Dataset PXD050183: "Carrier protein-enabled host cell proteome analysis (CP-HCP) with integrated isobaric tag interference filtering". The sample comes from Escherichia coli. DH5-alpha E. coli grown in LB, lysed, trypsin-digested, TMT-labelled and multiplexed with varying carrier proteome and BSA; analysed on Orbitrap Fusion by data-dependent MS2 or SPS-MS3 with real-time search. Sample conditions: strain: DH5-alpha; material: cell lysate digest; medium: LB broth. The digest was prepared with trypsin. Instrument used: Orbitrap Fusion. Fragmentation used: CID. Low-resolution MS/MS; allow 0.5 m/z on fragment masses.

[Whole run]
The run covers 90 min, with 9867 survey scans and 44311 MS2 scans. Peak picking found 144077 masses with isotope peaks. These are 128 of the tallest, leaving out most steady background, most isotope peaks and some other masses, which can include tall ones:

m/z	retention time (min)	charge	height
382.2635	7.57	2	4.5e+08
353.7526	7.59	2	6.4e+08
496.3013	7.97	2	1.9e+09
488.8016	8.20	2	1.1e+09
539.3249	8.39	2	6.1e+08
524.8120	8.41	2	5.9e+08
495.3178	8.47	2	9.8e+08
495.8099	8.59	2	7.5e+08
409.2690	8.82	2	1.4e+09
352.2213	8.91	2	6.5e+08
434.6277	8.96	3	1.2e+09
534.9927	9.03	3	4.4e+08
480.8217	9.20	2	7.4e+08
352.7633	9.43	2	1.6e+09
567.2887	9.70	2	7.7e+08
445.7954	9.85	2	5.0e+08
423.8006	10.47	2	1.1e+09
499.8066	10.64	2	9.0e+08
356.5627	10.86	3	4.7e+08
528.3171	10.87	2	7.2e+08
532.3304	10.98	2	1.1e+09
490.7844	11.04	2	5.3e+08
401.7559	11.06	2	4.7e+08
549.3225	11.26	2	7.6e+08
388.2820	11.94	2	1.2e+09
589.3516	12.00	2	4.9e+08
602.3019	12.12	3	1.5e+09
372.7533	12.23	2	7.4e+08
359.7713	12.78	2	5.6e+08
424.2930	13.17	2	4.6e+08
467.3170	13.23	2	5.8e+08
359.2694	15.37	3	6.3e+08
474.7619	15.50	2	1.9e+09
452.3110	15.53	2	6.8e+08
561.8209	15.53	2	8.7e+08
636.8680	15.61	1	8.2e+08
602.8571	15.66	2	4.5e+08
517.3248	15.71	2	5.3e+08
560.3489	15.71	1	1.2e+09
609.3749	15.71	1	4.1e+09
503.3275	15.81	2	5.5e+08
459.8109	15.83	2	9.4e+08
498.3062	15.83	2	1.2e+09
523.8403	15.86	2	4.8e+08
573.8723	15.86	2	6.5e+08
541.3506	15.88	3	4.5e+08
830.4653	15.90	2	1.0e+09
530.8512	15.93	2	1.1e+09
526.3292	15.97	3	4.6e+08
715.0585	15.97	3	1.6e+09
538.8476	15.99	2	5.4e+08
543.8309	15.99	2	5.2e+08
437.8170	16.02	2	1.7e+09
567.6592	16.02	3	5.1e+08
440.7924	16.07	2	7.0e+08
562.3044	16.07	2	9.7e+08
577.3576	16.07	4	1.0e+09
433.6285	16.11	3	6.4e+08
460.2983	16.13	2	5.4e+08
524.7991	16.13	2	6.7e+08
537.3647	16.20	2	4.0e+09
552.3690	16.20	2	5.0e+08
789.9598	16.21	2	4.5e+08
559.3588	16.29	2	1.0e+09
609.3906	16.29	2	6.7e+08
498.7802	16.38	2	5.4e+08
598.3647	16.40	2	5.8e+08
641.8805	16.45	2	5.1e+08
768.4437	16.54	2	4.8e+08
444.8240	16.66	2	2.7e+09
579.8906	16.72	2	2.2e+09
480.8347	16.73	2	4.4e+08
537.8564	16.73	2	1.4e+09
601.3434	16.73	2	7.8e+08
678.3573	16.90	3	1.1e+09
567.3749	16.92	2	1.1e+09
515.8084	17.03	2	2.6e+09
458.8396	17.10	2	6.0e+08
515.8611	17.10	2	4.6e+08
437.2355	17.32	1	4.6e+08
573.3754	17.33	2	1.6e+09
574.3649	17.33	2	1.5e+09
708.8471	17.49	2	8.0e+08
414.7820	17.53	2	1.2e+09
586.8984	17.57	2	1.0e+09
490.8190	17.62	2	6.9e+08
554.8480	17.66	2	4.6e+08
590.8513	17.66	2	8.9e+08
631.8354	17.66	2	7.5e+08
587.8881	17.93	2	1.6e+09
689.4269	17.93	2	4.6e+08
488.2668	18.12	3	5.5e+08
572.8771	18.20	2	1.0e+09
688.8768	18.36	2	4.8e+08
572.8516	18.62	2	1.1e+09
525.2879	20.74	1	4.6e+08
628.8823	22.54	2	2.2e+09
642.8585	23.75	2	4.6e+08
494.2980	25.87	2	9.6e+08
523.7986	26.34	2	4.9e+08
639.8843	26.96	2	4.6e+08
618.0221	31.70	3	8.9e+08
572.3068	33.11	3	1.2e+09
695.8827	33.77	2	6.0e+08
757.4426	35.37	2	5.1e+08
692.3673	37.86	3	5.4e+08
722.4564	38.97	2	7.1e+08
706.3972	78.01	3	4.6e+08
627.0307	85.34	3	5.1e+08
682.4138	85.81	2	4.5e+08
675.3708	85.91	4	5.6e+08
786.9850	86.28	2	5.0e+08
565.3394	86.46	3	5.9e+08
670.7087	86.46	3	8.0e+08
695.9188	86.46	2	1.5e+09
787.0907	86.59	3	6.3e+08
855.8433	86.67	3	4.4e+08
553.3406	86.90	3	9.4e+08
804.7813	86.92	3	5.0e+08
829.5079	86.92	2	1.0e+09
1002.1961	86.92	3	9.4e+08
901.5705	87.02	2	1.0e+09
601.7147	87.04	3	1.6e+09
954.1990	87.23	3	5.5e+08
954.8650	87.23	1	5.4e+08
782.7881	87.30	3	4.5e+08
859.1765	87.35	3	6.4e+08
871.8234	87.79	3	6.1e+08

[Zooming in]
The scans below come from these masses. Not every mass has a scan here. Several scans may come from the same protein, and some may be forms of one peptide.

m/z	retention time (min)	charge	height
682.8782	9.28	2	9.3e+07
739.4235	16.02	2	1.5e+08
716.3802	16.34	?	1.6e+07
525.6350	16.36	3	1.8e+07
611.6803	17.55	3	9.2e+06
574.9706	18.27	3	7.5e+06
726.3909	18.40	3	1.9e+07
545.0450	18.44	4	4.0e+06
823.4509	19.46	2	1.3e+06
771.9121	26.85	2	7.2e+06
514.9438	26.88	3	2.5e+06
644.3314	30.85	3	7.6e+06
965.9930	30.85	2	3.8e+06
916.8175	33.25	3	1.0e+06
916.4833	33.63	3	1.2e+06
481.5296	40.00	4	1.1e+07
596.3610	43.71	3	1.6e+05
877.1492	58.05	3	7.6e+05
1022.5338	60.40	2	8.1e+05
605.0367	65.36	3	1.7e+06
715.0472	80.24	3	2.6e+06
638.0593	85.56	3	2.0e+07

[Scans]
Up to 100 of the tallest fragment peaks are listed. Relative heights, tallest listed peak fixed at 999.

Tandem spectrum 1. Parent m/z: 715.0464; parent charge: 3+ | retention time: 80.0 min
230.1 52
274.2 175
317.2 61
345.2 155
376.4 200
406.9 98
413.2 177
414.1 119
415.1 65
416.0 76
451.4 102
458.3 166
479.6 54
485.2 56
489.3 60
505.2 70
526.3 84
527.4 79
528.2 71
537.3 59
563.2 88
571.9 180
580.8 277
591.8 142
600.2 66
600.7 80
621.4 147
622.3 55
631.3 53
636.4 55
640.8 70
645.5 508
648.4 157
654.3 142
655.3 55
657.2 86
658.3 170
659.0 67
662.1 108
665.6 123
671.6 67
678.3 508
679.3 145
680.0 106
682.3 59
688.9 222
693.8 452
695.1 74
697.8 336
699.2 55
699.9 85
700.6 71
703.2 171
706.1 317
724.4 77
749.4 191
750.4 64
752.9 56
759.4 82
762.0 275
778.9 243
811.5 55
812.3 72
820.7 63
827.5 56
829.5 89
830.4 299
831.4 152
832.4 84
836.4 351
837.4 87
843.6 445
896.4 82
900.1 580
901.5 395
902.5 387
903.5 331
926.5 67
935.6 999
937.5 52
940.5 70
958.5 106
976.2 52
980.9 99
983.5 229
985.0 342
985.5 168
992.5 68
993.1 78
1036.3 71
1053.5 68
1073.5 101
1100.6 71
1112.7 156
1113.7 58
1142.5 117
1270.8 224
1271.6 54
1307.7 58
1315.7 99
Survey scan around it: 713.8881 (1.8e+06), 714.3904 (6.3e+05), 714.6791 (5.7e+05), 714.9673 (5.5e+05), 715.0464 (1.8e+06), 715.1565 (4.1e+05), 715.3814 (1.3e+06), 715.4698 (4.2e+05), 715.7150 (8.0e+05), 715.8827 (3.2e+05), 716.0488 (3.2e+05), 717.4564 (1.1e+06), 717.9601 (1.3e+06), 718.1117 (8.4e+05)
Peaks accounted for:
- 274.2: y2
- 345.2: y3
- 458.3: y4
- 621.4: y5
- 678.3: y6
- 749.4: y7
- 836.4: y8
- 983.5: y9
- 657.2: y13++
- 658.3: b4
- 759.4: b5
- 830.4: b6
- 901.5: b7
- 451.4: b7++
- 958.5: b8
- 1073.5: b9
- 537.3: b9++
- 580.8: b10++
- 1307.7: b11
- 654.3: b11++
- 697.8: b12++
- 762.0: b14++
- 843.6: b15++
- 900.1: b16++
- 935.6: b17++
- 985.0: b18++
- 648.4: y13-H2O++
- 812.3: b6-H2O
- 940.5: b8-H2O
- 1142.5: b10-H2O
- 571.9: b10-H2O++
- 645.5: b11-H2O++
- 688.9: b12-H2O++
- 724.4: b13-H2O++
- 752.9: b14-H2O++
- 926.5: b17-H2O++
- 622.3: y5 M+1
- 679.3: y6 M+1
- 750.4: y7 M+1
- 831.4: b6 M+1
- 837.4: y8 M+1
Leading candidate: (tmt)-VIDTTAAGDSFSAGYLAVR (almost certain, 99%)
From: 2-dehydro-3-deoxygluconokinase (kdgK, P37647)

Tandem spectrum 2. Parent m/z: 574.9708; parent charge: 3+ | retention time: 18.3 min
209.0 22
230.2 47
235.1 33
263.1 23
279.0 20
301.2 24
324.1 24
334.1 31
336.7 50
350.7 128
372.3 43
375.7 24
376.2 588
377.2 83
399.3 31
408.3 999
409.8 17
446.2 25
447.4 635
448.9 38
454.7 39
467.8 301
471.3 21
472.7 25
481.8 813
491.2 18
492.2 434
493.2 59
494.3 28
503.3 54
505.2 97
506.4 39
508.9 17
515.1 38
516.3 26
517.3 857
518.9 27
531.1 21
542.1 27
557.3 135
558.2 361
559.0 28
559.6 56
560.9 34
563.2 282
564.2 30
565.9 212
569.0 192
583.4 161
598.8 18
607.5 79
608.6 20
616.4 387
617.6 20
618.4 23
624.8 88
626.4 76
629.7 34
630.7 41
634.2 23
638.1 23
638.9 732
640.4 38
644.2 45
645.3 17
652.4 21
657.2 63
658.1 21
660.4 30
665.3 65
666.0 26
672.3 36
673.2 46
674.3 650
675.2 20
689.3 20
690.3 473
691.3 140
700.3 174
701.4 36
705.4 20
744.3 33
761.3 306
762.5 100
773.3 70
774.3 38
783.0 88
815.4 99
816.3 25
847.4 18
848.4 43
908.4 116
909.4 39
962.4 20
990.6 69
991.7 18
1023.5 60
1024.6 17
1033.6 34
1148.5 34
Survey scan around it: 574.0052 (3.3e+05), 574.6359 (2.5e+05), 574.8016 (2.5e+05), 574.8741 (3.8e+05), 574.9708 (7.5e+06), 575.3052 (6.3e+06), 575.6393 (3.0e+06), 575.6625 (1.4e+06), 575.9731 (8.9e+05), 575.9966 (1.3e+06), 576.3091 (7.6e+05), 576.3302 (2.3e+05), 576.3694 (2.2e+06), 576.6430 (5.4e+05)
Peaks accounted for:
- 376.2: y1
- 447.4: y2
- 690.3: y4
- 761.3: y5
- 908.4: y6
- 454.7: y6++
- 1023.5: y7
- 616.4: y9++
- 492.2: b2
- 563.2: b3
- 700.3: b4
- 350.7: b4++
- 815.4: b5
- 408.3: b5++
- 962.4: b6
- 481.8: b6++
- 1033.6: b7
- 517.3: b7++
- 1148.5: b8
- 638.9: b9++
- 557.3: y3-H2O
- 565.9: b8-H2O++
- 569.0: prec-H2O+++
- 493.2: b2 M+1
- 564.2: b3 M+1
- 691.3: y4 M+1
- 701.4: b4 M+1
- 762.5: y5 M+1
- 816.3: b5 M+1
- 909.4: y6 M+1
- 1024.6: y7 M+1
Leading candidate: (tmt)-FDAHDFADQAK(tmt) (almost certain, 99%)
From: UDP-N-acetylmuramoyl-tripeptide--D-alanyl-D-alanine ligase (murF, P11880)

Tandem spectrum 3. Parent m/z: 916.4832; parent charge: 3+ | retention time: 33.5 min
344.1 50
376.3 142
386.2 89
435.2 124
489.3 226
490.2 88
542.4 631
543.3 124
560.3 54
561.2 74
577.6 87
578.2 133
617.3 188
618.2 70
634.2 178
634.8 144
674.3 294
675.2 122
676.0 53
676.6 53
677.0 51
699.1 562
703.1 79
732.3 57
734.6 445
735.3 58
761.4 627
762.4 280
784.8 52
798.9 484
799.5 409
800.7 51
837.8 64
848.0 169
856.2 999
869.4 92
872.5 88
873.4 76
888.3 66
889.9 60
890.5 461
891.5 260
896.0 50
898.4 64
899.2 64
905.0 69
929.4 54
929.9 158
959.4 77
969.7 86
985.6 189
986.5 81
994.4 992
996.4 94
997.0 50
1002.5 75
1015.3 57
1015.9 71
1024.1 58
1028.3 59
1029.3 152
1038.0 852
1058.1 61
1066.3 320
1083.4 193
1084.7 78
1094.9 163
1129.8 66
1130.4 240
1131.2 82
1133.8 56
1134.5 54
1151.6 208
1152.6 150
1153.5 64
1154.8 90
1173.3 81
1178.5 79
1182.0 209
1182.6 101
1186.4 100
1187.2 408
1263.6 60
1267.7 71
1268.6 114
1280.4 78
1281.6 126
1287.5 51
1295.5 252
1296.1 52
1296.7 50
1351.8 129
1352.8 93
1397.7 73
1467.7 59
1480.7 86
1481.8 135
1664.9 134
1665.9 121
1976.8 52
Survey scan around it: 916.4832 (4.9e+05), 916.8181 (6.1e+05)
Peaks accounted for:
- 376.3: y1
- 489.3: y2
- 560.3: y3
- 617.3: y4
- 674.3: y5
- 761.4: y6
- 890.5: y7
- 1151.6: y9
- 676.6: y11++
- 1480.7: y12
- 1664.9: y14
- 1084.7: y19++
- 1182.0: y21++
- 386.2: b1
- 869.4: b6
- 435.2: b6++
- 1083.4: b8
- 578.2: b9++
- 1267.7: b10
- 634.2: b10++
- 699.1: b11++
- 1467.7: b12
- 734.6: b12++
- 798.9: b13++
- 856.2: b14++
- 929.9: b15++
- 994.4: b16++
- 1038.0: b17++
- 1066.3: b18++
- 1094.9: b19++
- 1130.4: b20++
- 1186.4: b21++
- 872.5: y7-H2O
- 1263.6: y10-NH3
- 542.4: b8++ or y3-H2O
- 490.2: y2 M+1
- 618.2: y4 M+1
- 675.2: y5 M+1
- 762.4: y6 M+1
- 891.5: y7 M+1
- 1152.6: y9 M+1
- 1665.9: y14 M+1
Leading candidate: (tmt)-RPPSSDVDAIEAENFESGGALK(tmt) (almost certain, 99%)
From: ECF RNA polymerase sigma-E factor (rpoE, P0AGB8)

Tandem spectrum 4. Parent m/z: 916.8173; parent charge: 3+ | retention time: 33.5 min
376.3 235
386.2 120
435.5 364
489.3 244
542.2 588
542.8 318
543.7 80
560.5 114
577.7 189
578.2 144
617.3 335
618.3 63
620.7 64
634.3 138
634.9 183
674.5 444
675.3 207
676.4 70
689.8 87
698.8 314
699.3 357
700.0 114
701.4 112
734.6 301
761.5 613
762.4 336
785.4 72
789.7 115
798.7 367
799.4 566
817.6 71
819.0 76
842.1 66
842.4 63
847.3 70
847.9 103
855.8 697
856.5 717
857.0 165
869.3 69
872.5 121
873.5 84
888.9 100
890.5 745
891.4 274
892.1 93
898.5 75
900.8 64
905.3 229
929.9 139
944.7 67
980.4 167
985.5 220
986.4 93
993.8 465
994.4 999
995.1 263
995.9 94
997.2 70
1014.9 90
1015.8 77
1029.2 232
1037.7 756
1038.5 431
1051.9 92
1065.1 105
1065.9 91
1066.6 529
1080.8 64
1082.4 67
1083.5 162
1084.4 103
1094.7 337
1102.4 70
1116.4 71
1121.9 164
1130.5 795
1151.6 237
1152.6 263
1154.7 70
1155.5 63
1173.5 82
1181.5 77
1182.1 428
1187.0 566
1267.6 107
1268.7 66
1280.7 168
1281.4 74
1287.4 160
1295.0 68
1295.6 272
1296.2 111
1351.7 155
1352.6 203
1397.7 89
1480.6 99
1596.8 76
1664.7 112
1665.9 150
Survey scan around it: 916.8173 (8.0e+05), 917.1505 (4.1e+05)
Peaks accounted for:
- 376.3: y1
- 489.3: y2
- 560.5: y3
- 617.3: y4
- 674.5: y5
- 761.5: y6
- 890.5: y7
- 1151.6: y9
- 1280.7: y10
- 1351.7: y11
- 1480.6: y12
- 1664.7: y14
- 1181.5: y21++
- 386.2: b1
- 435.5: b6++
- 1083.5: b8
- 542.2: b8++
- 1154.7: b9
- 1267.6: b10
- 634.3: b10++
- 699.3: b11++
- 734.6: b12++
- 1596.8: b13
- 799.4: b13++
- 855.8: b14++
- 929.9: b15++
- 994.4: b16++
- 1094.7: b19++
- 1130.5: b20++
- 1187.0: b21++
- 872.5: y7-H2O
- 985.5: b16-NH3++ or b16-H2O++
- 1037.7: y8 or b17++
- 618.3: y4 M+1
- 675.3: y5 M+1
- 762.4: y6 M+1
- 891.4: y7 M+1
- 1155.5: b9 M+1
- 1268.7: b10 M+1
Leading candidate: (tmt)-RPPSSDVDAIEAENFESGGALK(tmt) with an M+1 precursor (less likely, 30%); else (tmt)-RPPSSDVDAIEAEN(deam)FESGGALK(tmt) (less likely, 10%)
From: ECF RNA polymerase sigma-E factor (rpoE, P0AGB8), if the peptide is right

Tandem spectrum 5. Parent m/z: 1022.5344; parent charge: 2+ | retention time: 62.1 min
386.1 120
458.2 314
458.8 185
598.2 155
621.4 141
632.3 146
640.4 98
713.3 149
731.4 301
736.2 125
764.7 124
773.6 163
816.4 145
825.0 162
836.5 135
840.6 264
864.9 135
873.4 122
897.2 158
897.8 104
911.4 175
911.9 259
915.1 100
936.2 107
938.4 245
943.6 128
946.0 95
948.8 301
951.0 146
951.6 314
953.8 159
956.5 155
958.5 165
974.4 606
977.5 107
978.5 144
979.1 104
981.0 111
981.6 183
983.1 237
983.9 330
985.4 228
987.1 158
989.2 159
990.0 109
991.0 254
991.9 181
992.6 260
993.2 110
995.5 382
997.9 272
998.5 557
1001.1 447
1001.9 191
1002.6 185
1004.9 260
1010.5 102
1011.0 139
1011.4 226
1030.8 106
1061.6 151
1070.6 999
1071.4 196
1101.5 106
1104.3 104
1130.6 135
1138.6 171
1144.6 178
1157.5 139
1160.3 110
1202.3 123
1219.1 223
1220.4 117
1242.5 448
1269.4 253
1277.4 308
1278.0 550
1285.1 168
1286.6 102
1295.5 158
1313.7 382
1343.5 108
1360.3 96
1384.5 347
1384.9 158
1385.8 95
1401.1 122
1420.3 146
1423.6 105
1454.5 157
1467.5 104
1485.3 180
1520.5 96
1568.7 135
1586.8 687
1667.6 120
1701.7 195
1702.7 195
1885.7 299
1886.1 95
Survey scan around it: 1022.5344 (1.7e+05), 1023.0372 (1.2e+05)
Relative to scan 1, the neutral mass is about 99.06 Da lighter. Shared peaks include that scan's y5 and y8. Moved by the same mass: that scan's b6 to 731.4 (b5 here), b9 to 974.4 (b8 here).
Peaks accounted for:
- 621.4: y5
- 836.5: y8
- 1070.6: y10
- 1242.5: y12
- 1313.7: y13
- 1384.5: y14
- 1586.8: y16
- 1701.7: y17
- 731.4: b5
- 974.4: b8
- 1061.6: b9
- 1295.5: b11
- 1423.6: b13
- 713.3: b5-H2O
- 956.5: b8-H2O
- 1277.4: b11-H2O
- 632.3: a4
- 458.2: y4 or b2
- 1568.7: b14-H2O or y16-H2O
- 1071.4: y10 M+1
- 1702.7: y17 M+1
Leading candidate: (tmt)-IDTTAAGDSFSAGYLAVR (almost certain, 99%)
From: 2-dehydro-3-deoxygluconokinase (kdgK, P37647)

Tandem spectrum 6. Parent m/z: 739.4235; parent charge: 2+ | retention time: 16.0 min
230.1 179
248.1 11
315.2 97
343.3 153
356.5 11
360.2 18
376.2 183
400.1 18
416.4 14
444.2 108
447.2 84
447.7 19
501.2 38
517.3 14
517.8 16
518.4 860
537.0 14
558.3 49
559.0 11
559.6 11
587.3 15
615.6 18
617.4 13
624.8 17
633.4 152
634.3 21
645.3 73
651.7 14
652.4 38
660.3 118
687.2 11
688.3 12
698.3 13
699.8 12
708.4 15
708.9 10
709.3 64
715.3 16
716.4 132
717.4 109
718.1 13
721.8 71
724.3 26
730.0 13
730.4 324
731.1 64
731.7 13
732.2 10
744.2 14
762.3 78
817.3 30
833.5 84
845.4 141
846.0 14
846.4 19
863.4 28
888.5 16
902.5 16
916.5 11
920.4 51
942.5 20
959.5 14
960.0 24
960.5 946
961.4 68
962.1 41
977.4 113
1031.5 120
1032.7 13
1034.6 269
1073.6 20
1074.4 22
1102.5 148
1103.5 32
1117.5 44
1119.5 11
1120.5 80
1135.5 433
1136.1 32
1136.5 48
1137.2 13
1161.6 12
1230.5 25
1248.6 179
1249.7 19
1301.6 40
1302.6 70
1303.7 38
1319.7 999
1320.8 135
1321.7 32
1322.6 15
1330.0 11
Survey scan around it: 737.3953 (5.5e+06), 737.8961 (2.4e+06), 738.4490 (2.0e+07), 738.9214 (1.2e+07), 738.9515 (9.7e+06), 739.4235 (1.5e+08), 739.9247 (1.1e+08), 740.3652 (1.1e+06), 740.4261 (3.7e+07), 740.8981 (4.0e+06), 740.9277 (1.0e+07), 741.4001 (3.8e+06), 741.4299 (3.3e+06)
Peaks accounted for:
- 376.2: y1
- 447.2: y2
- 518.4: y3
- 633.4: y4
- 762.3: y5
- 833.5: y6
- 920.4: y7
- 977.4: y8
- 1034.6: y9
- 1135.5: y10
- 343.3: b1
- 444.2: b2
- 558.3: b4
- 645.3: b5
- 716.4: b6
- 845.4: b7
- 960.5: b8
- 1031.5: b9
- 1102.5: b10
- 1117.5: y10-H2O
- 942.5: b8-H2O
- 315.2: a1
- 730.4: prec-H2O++
- 634.3: y4 M+1
- 961.4: b8 M+1
- 1032.7: b9 M+1
- 1103.5: b10 M+1
Leading candidate: (tmt)-LTGGSAEDAAK(tmt) (almost certain, 99%)
From: 2-dehydro-3-deoxygluconokinase (kdgK, P37647)

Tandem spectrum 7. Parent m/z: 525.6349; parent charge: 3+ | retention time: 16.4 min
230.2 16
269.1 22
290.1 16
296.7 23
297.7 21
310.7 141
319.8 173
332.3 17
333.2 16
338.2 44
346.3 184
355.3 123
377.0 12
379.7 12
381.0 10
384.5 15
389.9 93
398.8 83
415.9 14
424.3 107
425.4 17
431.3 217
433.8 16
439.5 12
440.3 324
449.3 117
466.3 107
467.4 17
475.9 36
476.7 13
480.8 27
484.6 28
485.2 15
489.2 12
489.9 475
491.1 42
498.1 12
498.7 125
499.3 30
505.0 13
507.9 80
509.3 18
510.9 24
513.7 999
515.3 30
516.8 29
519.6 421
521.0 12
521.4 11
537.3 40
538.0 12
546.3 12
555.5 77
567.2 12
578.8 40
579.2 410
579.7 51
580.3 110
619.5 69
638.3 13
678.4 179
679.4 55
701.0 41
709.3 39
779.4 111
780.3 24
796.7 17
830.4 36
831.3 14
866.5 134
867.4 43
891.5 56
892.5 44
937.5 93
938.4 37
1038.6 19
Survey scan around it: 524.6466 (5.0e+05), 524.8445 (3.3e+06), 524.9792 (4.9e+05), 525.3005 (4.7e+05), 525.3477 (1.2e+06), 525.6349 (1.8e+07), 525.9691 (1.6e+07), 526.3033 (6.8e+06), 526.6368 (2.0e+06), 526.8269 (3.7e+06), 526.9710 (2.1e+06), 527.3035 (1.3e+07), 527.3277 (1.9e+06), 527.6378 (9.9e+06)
Peaks accounted for:
- 338.2: y2
- 466.3: y3
- 579.2: y4
- 678.4: y5
- 779.4: y6
- 866.5: y7
- 937.5: y8
- 424.3: b2
- 537.3: b3
- 269.1: b3++
- 319.8: b4++
- 709.3: b5
- 355.3: b5++
- 398.8: b6++
- 498.7: b8++
- 555.5: b9++
- 619.5: b10++
- 701.0: b11++
- 440.3: b7-H2O++
- 489.9: b8-H2O++
- 389.9: b6-H2O++ or y6++
- 449.3: b7++ or y3-NH3
- 425.4: b2 M+1
- 467.4: y3 M+1
- 679.4: y5 M+1
- 780.3: y6 M+1
- 867.4: y7 M+1
- 938.4: y8 M+1
Leading candidate: (tmt)-GHLTASTVIQYR (almost certain, 99%)
From: 2-dehydro-3-deoxygluconokinase (kdgK, P37647)

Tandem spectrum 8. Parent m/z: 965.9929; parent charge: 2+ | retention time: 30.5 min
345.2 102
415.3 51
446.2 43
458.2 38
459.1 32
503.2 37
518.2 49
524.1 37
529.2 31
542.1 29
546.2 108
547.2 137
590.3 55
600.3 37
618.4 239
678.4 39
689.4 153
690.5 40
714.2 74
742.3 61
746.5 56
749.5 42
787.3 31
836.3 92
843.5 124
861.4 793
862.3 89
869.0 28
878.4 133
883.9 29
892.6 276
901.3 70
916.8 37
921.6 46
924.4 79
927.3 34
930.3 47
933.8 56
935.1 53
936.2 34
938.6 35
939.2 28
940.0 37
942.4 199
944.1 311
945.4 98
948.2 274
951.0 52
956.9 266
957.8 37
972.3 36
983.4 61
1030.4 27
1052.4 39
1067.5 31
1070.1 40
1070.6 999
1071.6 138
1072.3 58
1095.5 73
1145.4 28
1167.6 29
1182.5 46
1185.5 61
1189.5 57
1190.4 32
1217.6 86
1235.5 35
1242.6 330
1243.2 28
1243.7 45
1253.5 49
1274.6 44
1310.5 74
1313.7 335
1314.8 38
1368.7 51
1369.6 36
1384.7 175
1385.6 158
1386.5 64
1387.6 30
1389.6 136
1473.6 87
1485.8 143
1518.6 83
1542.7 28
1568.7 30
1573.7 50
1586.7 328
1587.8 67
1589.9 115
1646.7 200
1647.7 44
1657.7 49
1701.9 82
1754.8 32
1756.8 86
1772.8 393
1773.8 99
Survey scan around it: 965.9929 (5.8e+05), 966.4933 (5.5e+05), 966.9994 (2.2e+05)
Compared with scan 5, this peptide measures about 113.08 Da lighter. Recurring here: that scan's y8, y10, y12, y13 and y14. Moved by the same mass: scan 5's b5 to 618.4 (b4 here), b8 to 861.4 (b7 here), b11 to 1182.5 (b10 here), b13 to 1310.5 (b12 here).
Peaks accounted for:
- 458.2: y4
- 678.4: y6
- 749.5: y7
- 836.3: y8
- 1070.6: y10
- 1185.5: y11
- 1242.6: y12
- 1313.7: y13
- 1384.7: y14
- 1485.8: y15
- 446.2: b2
- 547.2: b3
- 618.4: b4
- 689.4: b5
- 746.5: b6
- 861.4: b7
- 1095.5: b9
- 1182.5: b10
- 1253.5: b11
- 1310.5: b12
- 1473.6: b13
- 1657.7: b15
- 1756.8: b16
- 1167.6: y11-H2O
- 529.2: b3-H2O
- 600.3: b4-H2O
- 843.5: b7-H2O
- 1235.5: b11-H2O
- 590.3: a4
- 345.2: y3 or b1
- 1586.7: y16 or b14
- 956.9: prec-H2O++
- 690.5: b5 M+1
- 862.3: b7 M+1
- 1071.6: y10 M+1
- 1314.8: y13 M+1
- 1385.6: y14 M+1
Leading candidate: (tmt)-DTTAAGDSFSAGYLAVR (almost certain, 99%)
From: 2-dehydro-3-deoxygluconokinase (kdgK, P37647)

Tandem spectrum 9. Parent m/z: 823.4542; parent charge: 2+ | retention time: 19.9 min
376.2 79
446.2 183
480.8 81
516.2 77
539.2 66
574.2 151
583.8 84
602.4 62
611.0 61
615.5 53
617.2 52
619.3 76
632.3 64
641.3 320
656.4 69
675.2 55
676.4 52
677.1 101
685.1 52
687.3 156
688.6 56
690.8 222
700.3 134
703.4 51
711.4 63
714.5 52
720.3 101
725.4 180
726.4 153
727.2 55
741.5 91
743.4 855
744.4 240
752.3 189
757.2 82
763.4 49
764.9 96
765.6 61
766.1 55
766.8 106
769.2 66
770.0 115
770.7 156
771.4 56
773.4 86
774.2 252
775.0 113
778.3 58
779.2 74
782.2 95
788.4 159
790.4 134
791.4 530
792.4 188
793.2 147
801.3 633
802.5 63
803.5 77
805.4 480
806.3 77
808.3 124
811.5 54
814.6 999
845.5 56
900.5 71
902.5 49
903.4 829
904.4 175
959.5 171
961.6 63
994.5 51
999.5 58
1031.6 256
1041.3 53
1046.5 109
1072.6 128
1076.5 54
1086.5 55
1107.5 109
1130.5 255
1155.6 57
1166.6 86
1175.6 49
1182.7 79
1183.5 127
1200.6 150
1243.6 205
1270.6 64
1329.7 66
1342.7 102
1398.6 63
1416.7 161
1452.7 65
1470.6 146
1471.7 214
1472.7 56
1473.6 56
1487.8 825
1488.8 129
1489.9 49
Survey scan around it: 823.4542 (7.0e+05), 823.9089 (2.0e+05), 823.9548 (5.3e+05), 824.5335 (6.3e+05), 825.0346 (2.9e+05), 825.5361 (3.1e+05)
Peaks accounted for:
- 743.4: y6
- 959.5: y8
- 1072.6: y9
- 1200.6: y10
- 1329.7: y11
- 446.2: b2
- 574.2: b3
- 687.3: b4
- 788.4: b5
- 903.4: b6
- 1031.6: b7
- 1130.5: b8
- 1243.6: b9
- 1342.7: b10
- 1471.7: b11
- 725.4: y6-H2O
- 1182.7: y10-H2O
- 771.4: b5-NH3
- 814.6: prec-H2O++
- 744.4: y6 M+1
- 904.4: b6 M+1
- 1472.7: b11 M+1
Leading candidate: (tmt)-SEQLTDQVLVER (almost certain, 99%)
From: ECF RNA polymerase sigma-E factor (rpoE, P0AGB8)

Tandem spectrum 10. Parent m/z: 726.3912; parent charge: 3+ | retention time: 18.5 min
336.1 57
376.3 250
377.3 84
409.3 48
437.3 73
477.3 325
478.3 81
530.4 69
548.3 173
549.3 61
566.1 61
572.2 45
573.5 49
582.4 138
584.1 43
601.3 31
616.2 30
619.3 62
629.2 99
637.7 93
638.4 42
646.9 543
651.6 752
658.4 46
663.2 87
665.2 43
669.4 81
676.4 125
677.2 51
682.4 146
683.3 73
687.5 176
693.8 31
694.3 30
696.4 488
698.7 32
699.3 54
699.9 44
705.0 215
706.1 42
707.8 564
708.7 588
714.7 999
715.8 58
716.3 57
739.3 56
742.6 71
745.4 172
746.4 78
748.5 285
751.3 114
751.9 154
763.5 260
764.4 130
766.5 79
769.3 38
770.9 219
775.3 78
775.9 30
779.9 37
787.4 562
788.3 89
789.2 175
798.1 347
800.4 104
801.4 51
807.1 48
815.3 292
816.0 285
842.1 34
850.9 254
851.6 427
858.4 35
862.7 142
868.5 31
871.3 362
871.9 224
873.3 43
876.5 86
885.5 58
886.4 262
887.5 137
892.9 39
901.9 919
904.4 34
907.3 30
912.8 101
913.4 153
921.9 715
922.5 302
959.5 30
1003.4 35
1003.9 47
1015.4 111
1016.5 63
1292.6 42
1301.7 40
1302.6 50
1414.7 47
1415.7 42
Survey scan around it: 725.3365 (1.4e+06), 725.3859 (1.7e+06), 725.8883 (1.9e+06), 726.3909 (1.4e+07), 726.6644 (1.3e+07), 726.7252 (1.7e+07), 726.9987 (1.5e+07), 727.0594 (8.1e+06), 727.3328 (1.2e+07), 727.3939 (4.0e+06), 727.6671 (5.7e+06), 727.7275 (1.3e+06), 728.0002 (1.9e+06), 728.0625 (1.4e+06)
Peaks accounted for:
- 376.3: y1
- 477.3: y2
- 548.3: y3
- 619.3: y4
- 676.4: y5
- 763.5: y6
- 876.5: y7
- 572.2: b4
- 687.5: b5
- 800.4: b6
- 1301.7: b12
- 651.6: b12++
- 1414.7: b13
- 707.8: b13++
- 751.3: b14++
- 779.9: b15++
- 815.3: b16++
- 850.9: b17++
- 901.9: b18++
- 658.4: y5-H2O
- 745.4: y6-H2O
- 669.4: b5-H2O
- 770.9: b15-H2O++
- 377.3: y1 M+1
- 478.3: y2 M+1
- 549.3: y3 M+1
- 677.2: y5 M+1
- 764.4: y6 M+1
- 801.4: b6 M+1
- 1415.7: b13 M+1
Leading candidate: (tmt)-GVGEDISDGGNAISGAATK(tmt) (highly likely, 90%)
From: Entericidin B (ecnB, P0ADB9)

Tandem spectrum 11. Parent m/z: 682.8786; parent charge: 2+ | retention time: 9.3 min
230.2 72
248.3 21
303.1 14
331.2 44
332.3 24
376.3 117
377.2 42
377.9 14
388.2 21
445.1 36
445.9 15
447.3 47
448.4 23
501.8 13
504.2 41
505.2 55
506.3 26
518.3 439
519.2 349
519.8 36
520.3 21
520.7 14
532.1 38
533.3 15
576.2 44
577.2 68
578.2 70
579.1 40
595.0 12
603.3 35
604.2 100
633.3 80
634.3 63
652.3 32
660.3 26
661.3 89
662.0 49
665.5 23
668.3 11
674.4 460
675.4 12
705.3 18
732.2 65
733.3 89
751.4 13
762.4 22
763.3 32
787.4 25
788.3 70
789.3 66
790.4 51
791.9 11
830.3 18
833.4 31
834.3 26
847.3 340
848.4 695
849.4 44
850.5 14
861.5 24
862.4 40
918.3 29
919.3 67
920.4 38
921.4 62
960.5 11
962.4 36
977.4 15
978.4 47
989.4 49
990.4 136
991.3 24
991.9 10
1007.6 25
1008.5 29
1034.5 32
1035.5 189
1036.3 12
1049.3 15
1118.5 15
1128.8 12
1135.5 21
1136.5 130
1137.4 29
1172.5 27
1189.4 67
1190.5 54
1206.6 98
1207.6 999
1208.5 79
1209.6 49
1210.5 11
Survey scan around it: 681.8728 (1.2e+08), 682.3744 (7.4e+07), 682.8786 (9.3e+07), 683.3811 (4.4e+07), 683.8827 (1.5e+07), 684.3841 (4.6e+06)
Against scan 6, the neutral mass is about 113.09 Da lighter. Shared peaks include that scan's y1, y2, y3, y4, y5, y6 and y9. Shifted by that mass: scan 6's b2 to 331.2 (b1 here), b4 to 445.1 (b3 here), b6 to 603.3 (b5 here), b7 to 732.2 (b6 here), b8 to 847.3 (b7 here).
Peaks accounted for:
- 376.3: y1
- 447.3: y2
- 518.3: y3
- 633.3: y4
- 762.4: y5
- 833.4: y6
- 1034.5: y9
- 331.2: b1
- 388.2: b2
- 445.1: b3
- 603.3: b5
- 732.2: b6
- 847.3: b7
- 918.3: b8
- 989.4: b9
- 504.2: a4
- 674.4: prec-H2O++
- 377.2: y1 M+1
Leading candidate: (tmt)-TGGSAEDAAK(tmt) (almost certain, 99%)
From: 2-dehydro-3-deoxygluconokinase (kdgK, P37647)

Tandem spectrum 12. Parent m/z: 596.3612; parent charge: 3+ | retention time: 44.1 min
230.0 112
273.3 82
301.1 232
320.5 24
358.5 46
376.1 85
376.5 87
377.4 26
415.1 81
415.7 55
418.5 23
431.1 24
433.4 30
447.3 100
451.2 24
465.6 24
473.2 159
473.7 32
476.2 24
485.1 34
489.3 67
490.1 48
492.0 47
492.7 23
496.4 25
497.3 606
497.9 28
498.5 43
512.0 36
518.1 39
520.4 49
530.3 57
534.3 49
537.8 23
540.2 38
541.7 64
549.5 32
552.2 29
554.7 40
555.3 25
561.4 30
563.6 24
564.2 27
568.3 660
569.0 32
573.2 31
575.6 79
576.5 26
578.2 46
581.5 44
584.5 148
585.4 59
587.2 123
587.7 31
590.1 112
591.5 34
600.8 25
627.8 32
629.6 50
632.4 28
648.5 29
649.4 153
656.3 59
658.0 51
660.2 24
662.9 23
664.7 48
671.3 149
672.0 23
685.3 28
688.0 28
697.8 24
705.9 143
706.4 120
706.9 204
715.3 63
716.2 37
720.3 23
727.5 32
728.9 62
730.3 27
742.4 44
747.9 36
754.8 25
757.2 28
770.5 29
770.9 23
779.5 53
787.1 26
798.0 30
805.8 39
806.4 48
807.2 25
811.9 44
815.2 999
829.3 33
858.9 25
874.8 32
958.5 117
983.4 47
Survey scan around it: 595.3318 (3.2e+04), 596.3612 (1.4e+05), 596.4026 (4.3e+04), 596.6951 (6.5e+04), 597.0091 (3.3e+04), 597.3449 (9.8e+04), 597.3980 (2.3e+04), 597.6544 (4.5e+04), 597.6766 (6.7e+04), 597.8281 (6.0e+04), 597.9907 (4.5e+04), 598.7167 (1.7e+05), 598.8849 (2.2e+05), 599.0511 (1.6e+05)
Peaks accounted for:
- 376.1: y1
- 473.2: y2
- 742.4: y4
- 230.0: b2++
- 530.3: b3
- 706.4: b10++
- 415.1: b5++ or y5++
- 958.5: y6 or b6
Leading candidate: (tmt)-TQAWLESLRPK(tmt) (highly likely, 90%)
From: 1,4-dihydroxy-2-naphthoate octaprenyltransferase (menA, P32166)

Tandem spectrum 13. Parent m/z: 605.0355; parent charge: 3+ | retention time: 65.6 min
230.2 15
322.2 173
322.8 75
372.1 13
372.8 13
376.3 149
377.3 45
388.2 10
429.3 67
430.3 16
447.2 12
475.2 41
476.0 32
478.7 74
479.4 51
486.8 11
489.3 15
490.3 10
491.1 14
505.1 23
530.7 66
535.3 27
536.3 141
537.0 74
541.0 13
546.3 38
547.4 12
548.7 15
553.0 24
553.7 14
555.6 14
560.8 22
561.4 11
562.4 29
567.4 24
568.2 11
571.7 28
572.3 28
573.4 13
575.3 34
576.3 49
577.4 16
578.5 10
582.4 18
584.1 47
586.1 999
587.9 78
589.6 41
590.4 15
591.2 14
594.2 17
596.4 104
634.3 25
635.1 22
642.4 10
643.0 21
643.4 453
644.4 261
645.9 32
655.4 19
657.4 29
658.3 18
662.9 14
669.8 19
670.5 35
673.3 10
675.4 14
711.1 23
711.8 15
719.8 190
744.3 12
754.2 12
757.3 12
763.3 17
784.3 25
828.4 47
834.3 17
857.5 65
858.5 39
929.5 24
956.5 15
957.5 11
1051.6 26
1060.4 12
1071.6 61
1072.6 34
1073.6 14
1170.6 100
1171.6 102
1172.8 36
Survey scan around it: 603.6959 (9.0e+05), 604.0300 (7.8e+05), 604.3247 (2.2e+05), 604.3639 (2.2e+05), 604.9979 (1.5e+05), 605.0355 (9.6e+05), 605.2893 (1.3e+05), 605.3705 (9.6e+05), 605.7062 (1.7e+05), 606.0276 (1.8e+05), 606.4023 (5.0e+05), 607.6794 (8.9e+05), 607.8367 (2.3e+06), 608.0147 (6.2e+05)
Peaks accounted for:
- 376.3: y1
- 546.3: y3
- 643.4: y4
- 322.2: y4++
- 535.3: y8++
- 1071.6: b9
- 536.3: b9++
- 1170.6: b10
- 586.1: b10++
- 719.8: b13++
- 377.3: y1 M+1
- 547.4: y3 M+1
- 1072.6: b9 M+1
Leading candidate: (tmt)-SIAGEGLVDVPAVK(tmt) (almost certain, 99%)
From: 2-dehydro-3-deoxygluconokinase (kdgK, P37647)

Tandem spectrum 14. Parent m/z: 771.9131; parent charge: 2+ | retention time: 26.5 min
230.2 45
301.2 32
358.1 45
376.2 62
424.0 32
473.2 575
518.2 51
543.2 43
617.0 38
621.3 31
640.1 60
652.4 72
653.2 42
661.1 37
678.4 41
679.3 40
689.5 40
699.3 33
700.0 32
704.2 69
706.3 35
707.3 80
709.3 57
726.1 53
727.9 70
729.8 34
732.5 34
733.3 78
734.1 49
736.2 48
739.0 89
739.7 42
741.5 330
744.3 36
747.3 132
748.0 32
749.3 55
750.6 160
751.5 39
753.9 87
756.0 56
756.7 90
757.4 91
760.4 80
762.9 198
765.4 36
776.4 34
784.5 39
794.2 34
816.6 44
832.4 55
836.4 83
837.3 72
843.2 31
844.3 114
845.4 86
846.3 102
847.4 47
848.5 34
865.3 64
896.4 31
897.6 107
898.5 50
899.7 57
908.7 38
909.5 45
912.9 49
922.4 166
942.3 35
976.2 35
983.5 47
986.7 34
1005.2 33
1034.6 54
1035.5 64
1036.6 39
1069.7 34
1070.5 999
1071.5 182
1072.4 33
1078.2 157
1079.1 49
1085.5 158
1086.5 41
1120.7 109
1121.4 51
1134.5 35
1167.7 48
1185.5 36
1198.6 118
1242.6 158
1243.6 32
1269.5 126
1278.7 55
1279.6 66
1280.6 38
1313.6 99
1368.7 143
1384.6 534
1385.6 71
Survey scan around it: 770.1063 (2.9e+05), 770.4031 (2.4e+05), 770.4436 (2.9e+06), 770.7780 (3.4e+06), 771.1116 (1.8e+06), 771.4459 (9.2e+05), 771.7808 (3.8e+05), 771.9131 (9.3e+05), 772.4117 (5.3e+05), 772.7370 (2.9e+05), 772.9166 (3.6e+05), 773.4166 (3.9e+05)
Against scan 8, the neutral mass is about 388.16 Da lighter. Recurring here: that scan's y6, y7, y8, y10, y11 and y12. Shifted by that mass: scan 8's b5 to 301.2 (b1 here), b7 to 473.2 (b3 here), b9 to 707.3 (b5 here), b12 to 922.4 (b8 here), b13 to 1085.5 (b9 here).
Peaks accounted for:
- 621.3: y5
- 678.4: y6
- 749.3: y7
- 836.4: y8
- 983.5: y9
- 1070.5: y10
- 1185.5: y11
- 1242.6: y12
- 301.2: b1
- 473.2: b3
- 707.3: b5
- 922.4: b8
- 1085.5: b9
- 1198.6: b10
- 1269.5: b11
- 1368.7: b12
- 732.5: y7-NH3
- 776.4: b6-H2O
- 762.9: prec-H2O++
- 1071.5: y10 M+1
- 1086.5: b9 M+1
- 1243.6: y12 M+1
Leading candidate: (tmt)-AGDSFSAGYLAVR (almost certain, 99%)
From: 2-dehydro-3-deoxygluconokinase (kdgK, P37647)

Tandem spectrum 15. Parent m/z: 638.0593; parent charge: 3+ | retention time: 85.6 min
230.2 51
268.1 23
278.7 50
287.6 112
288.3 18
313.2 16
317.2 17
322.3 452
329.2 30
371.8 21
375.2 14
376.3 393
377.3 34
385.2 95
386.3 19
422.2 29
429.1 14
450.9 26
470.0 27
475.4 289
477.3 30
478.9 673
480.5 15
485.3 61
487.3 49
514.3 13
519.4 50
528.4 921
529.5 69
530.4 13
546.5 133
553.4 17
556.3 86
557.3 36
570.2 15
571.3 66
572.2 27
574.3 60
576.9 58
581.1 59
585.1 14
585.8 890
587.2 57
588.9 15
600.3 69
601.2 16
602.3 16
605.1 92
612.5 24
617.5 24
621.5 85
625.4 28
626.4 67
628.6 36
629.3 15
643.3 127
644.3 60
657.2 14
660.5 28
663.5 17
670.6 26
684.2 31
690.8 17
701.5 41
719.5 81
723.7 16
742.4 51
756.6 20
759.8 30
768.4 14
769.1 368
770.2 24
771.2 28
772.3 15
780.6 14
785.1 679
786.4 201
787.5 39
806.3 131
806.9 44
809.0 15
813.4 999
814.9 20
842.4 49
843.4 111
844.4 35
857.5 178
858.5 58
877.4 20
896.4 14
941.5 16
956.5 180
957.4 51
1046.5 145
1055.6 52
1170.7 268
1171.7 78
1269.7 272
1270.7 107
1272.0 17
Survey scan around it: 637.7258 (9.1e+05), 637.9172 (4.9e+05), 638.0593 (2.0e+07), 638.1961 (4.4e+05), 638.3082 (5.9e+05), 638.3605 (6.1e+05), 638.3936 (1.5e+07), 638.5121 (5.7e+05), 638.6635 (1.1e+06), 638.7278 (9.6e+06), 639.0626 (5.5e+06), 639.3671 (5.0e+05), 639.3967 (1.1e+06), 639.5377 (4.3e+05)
Against scan 13, this peptide measures about 99.07 Da heavier. The peaks in common include that scan's y1, y3, y4 and y4++. Shifted by that mass, divided by the ion's charge: scan 13's b9 to 1170.7 (b10 here), b9++ to 585.8 (b10++ here), b10 to 1269.7 (b11 here), b13++ to 769.1 (b14++ here).
Peaks accounted for:
- 376.3: y1
- 475.4: y2
- 546.5: y3
- 643.3: y4
- 322.3: y4++
- 742.4: y5
- 371.8: y5++
- 857.5: y6
- 628.6: y10++
- 329.2: b1
- 600.3: b4
- 786.4: b6
- 843.4: b7
- 422.2: b7++
- 1055.6: b9
- 1170.7: b10
- 585.8: b10++
- 1269.7: b11
- 719.5: b13++
- 769.1: b14++
- 625.4: y4-H2O
- 576.9: b10-H2O++
- 478.9: y7++ or b8++
- 528.4: b9++ or y3-H2O
- 956.5: b8 or y7
- 377.3: y1 M+1
- 601.2: b4 M+1
- 644.3: y4 M+1
- 787.5: b6 M+1
- 844.4: b7 M+1
- 858.5: y6 M+1
- 1171.7: b10 M+1
- 1270.7: b11 M+1
Leading candidate: (tmt)-VSIAGEGLVDVPAVK(tmt) (almost certain, 99%)
From: 2-dehydro-3-deoxygluconokinase (kdgK, P37647)

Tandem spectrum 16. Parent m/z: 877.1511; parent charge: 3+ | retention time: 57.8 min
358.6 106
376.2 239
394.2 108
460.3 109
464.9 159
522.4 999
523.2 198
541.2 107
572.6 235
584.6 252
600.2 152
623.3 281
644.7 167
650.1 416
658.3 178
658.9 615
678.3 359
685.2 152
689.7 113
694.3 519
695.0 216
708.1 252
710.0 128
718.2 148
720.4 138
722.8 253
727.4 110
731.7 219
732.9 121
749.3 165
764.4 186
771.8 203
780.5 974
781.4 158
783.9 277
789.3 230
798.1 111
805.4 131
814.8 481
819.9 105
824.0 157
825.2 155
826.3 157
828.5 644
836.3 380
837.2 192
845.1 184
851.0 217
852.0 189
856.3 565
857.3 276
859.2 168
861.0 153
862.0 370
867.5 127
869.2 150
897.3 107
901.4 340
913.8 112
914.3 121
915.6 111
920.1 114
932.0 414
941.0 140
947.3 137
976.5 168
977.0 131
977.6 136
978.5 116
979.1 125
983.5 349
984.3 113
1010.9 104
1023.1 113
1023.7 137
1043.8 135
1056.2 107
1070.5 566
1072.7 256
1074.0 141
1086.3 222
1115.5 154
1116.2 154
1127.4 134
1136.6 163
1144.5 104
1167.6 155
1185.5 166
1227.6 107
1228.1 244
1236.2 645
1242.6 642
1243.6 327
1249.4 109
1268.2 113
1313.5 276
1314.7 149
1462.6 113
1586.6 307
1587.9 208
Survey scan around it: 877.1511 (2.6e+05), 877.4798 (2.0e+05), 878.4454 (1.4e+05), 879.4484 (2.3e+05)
Relative to scan 1, the neutral mass is about 486.31 Da heavier. The peaks in common include that scan's y6, y7, y8 and y9. Moved by the same mass, divided by the ion's charge: that scan's b7++ to 694.3 (b9++ here), b9++ to 780.5 (b11++ here), b10++ to 824.0 (b12++ here), b11++ to 897.3 (b13++ here), b12++ to 941.0 (b14++ here).
Peaks accounted for:
- 678.3: y6
- 749.3: y7
- 836.3: y8
- 983.5: y9
- 1070.5: y10
- 1185.5: y11
- 1242.6: y12
- 1313.5: y13
- 1586.6: y16
- 1136.6: y20++
- 358.6: b2++
- 464.9: b4++
- 522.4: b5++
- 623.3: b7++
- 658.9: b8++
- 694.3: b9++
- 722.8: b10++
- 780.5: b11++
- 824.0: b12++
- 897.3: b13++
- 941.0: b14++
- 976.5: b15++
- 1228.1: b20++
- 932.0: b14-H2O++
- 837.2: y8 M+1
- 984.3: y9 M+1
- 1243.6: y12 M+1
- 1314.7: y13 M+1
Leading candidate: (tmt)-EK(tmt)VIDTTAAGDSFSAGYLAVR (almost certain, 99%)
From: 2-dehydro-3-deoxygluconokinase (kdgK, P37647)

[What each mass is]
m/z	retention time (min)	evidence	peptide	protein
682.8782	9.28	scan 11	(tmt)-TGGSAEDAAK(tmt)	kdgK
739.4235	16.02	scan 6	(tmt)-LTGGSAEDAAK(tmt)	kdgK
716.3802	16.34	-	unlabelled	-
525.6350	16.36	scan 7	(tmt)-GHLTASTVIQYR	kdgK
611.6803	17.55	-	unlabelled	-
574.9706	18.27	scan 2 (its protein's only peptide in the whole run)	(tmt)-FDAHDFADQAK(tmt)	murF (rests on one peptide)
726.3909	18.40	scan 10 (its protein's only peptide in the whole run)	(tmt)-GVGEDISDGGNAISGAATK(tmt)	ecnB (rests on one peptide)
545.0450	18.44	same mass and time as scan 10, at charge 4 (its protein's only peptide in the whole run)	(tmt)-GVGEDISDGGNAISGAATK(tmt)	ecnB (rests on one peptide)
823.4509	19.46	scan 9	(tmt)-SEQLTDQVLVER	rpoE
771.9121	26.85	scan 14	(tmt)-AGDSFSAGYLAVR	kdgK
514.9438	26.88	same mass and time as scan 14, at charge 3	(tmt)-AGDSFSAGYLAVR	kdgK
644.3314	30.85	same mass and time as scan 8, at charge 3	(tmt)-DTTAAGDSFSAGYLAVR	kdgK
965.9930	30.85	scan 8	(tmt)-DTTAAGDSFSAGYLAVR	kdgK
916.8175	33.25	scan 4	(tmt)-RPPSSDVDAIEAENFESGGALK(tmt) with an M+1 precursor (only a guess)	rpoE, if the peptide is right
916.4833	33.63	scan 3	(tmt)-RPPSSDVDAIEAENFESGGALK(tmt)	rpoE
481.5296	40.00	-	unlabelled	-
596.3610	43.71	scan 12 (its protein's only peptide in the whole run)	(tmt)-TQAWLESLRPK(tmt)	menA (rests on one peptide)
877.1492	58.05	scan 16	(tmt)-EK(tmt)VIDTTAAGDSFSAGYLAVR	kdgK
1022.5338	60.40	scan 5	(tmt)-IDTTAAGDSFSAGYLAVR	kdgK
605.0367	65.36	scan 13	(tmt)-SIAGEGLVDVPAVK(tmt)	kdgK
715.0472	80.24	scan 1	(tmt)-VIDTTAAGDSFSAGYLAVR	kdgK
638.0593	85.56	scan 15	(tmt)-VSIAGEGLVDVPAVK(tmt)	kdgK

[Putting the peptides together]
- Scans 1, 5, 6, 7, 8, 11, 13, 14, 15 and 16: 10 peptides of 2-dehydro-3-deoxygluconokinase (kdgK, P37647). These scans cover residues 236-250, 254-285 and 287-298 of its 309 residues.
- Scans 3 and 9: 2 peptides of ECF RNA polymerase sigma-E factor (rpoE, P0AGB8). These scans cover residues 2-13 and 92-113 of its 191 residues. Scan 4 may belong here too.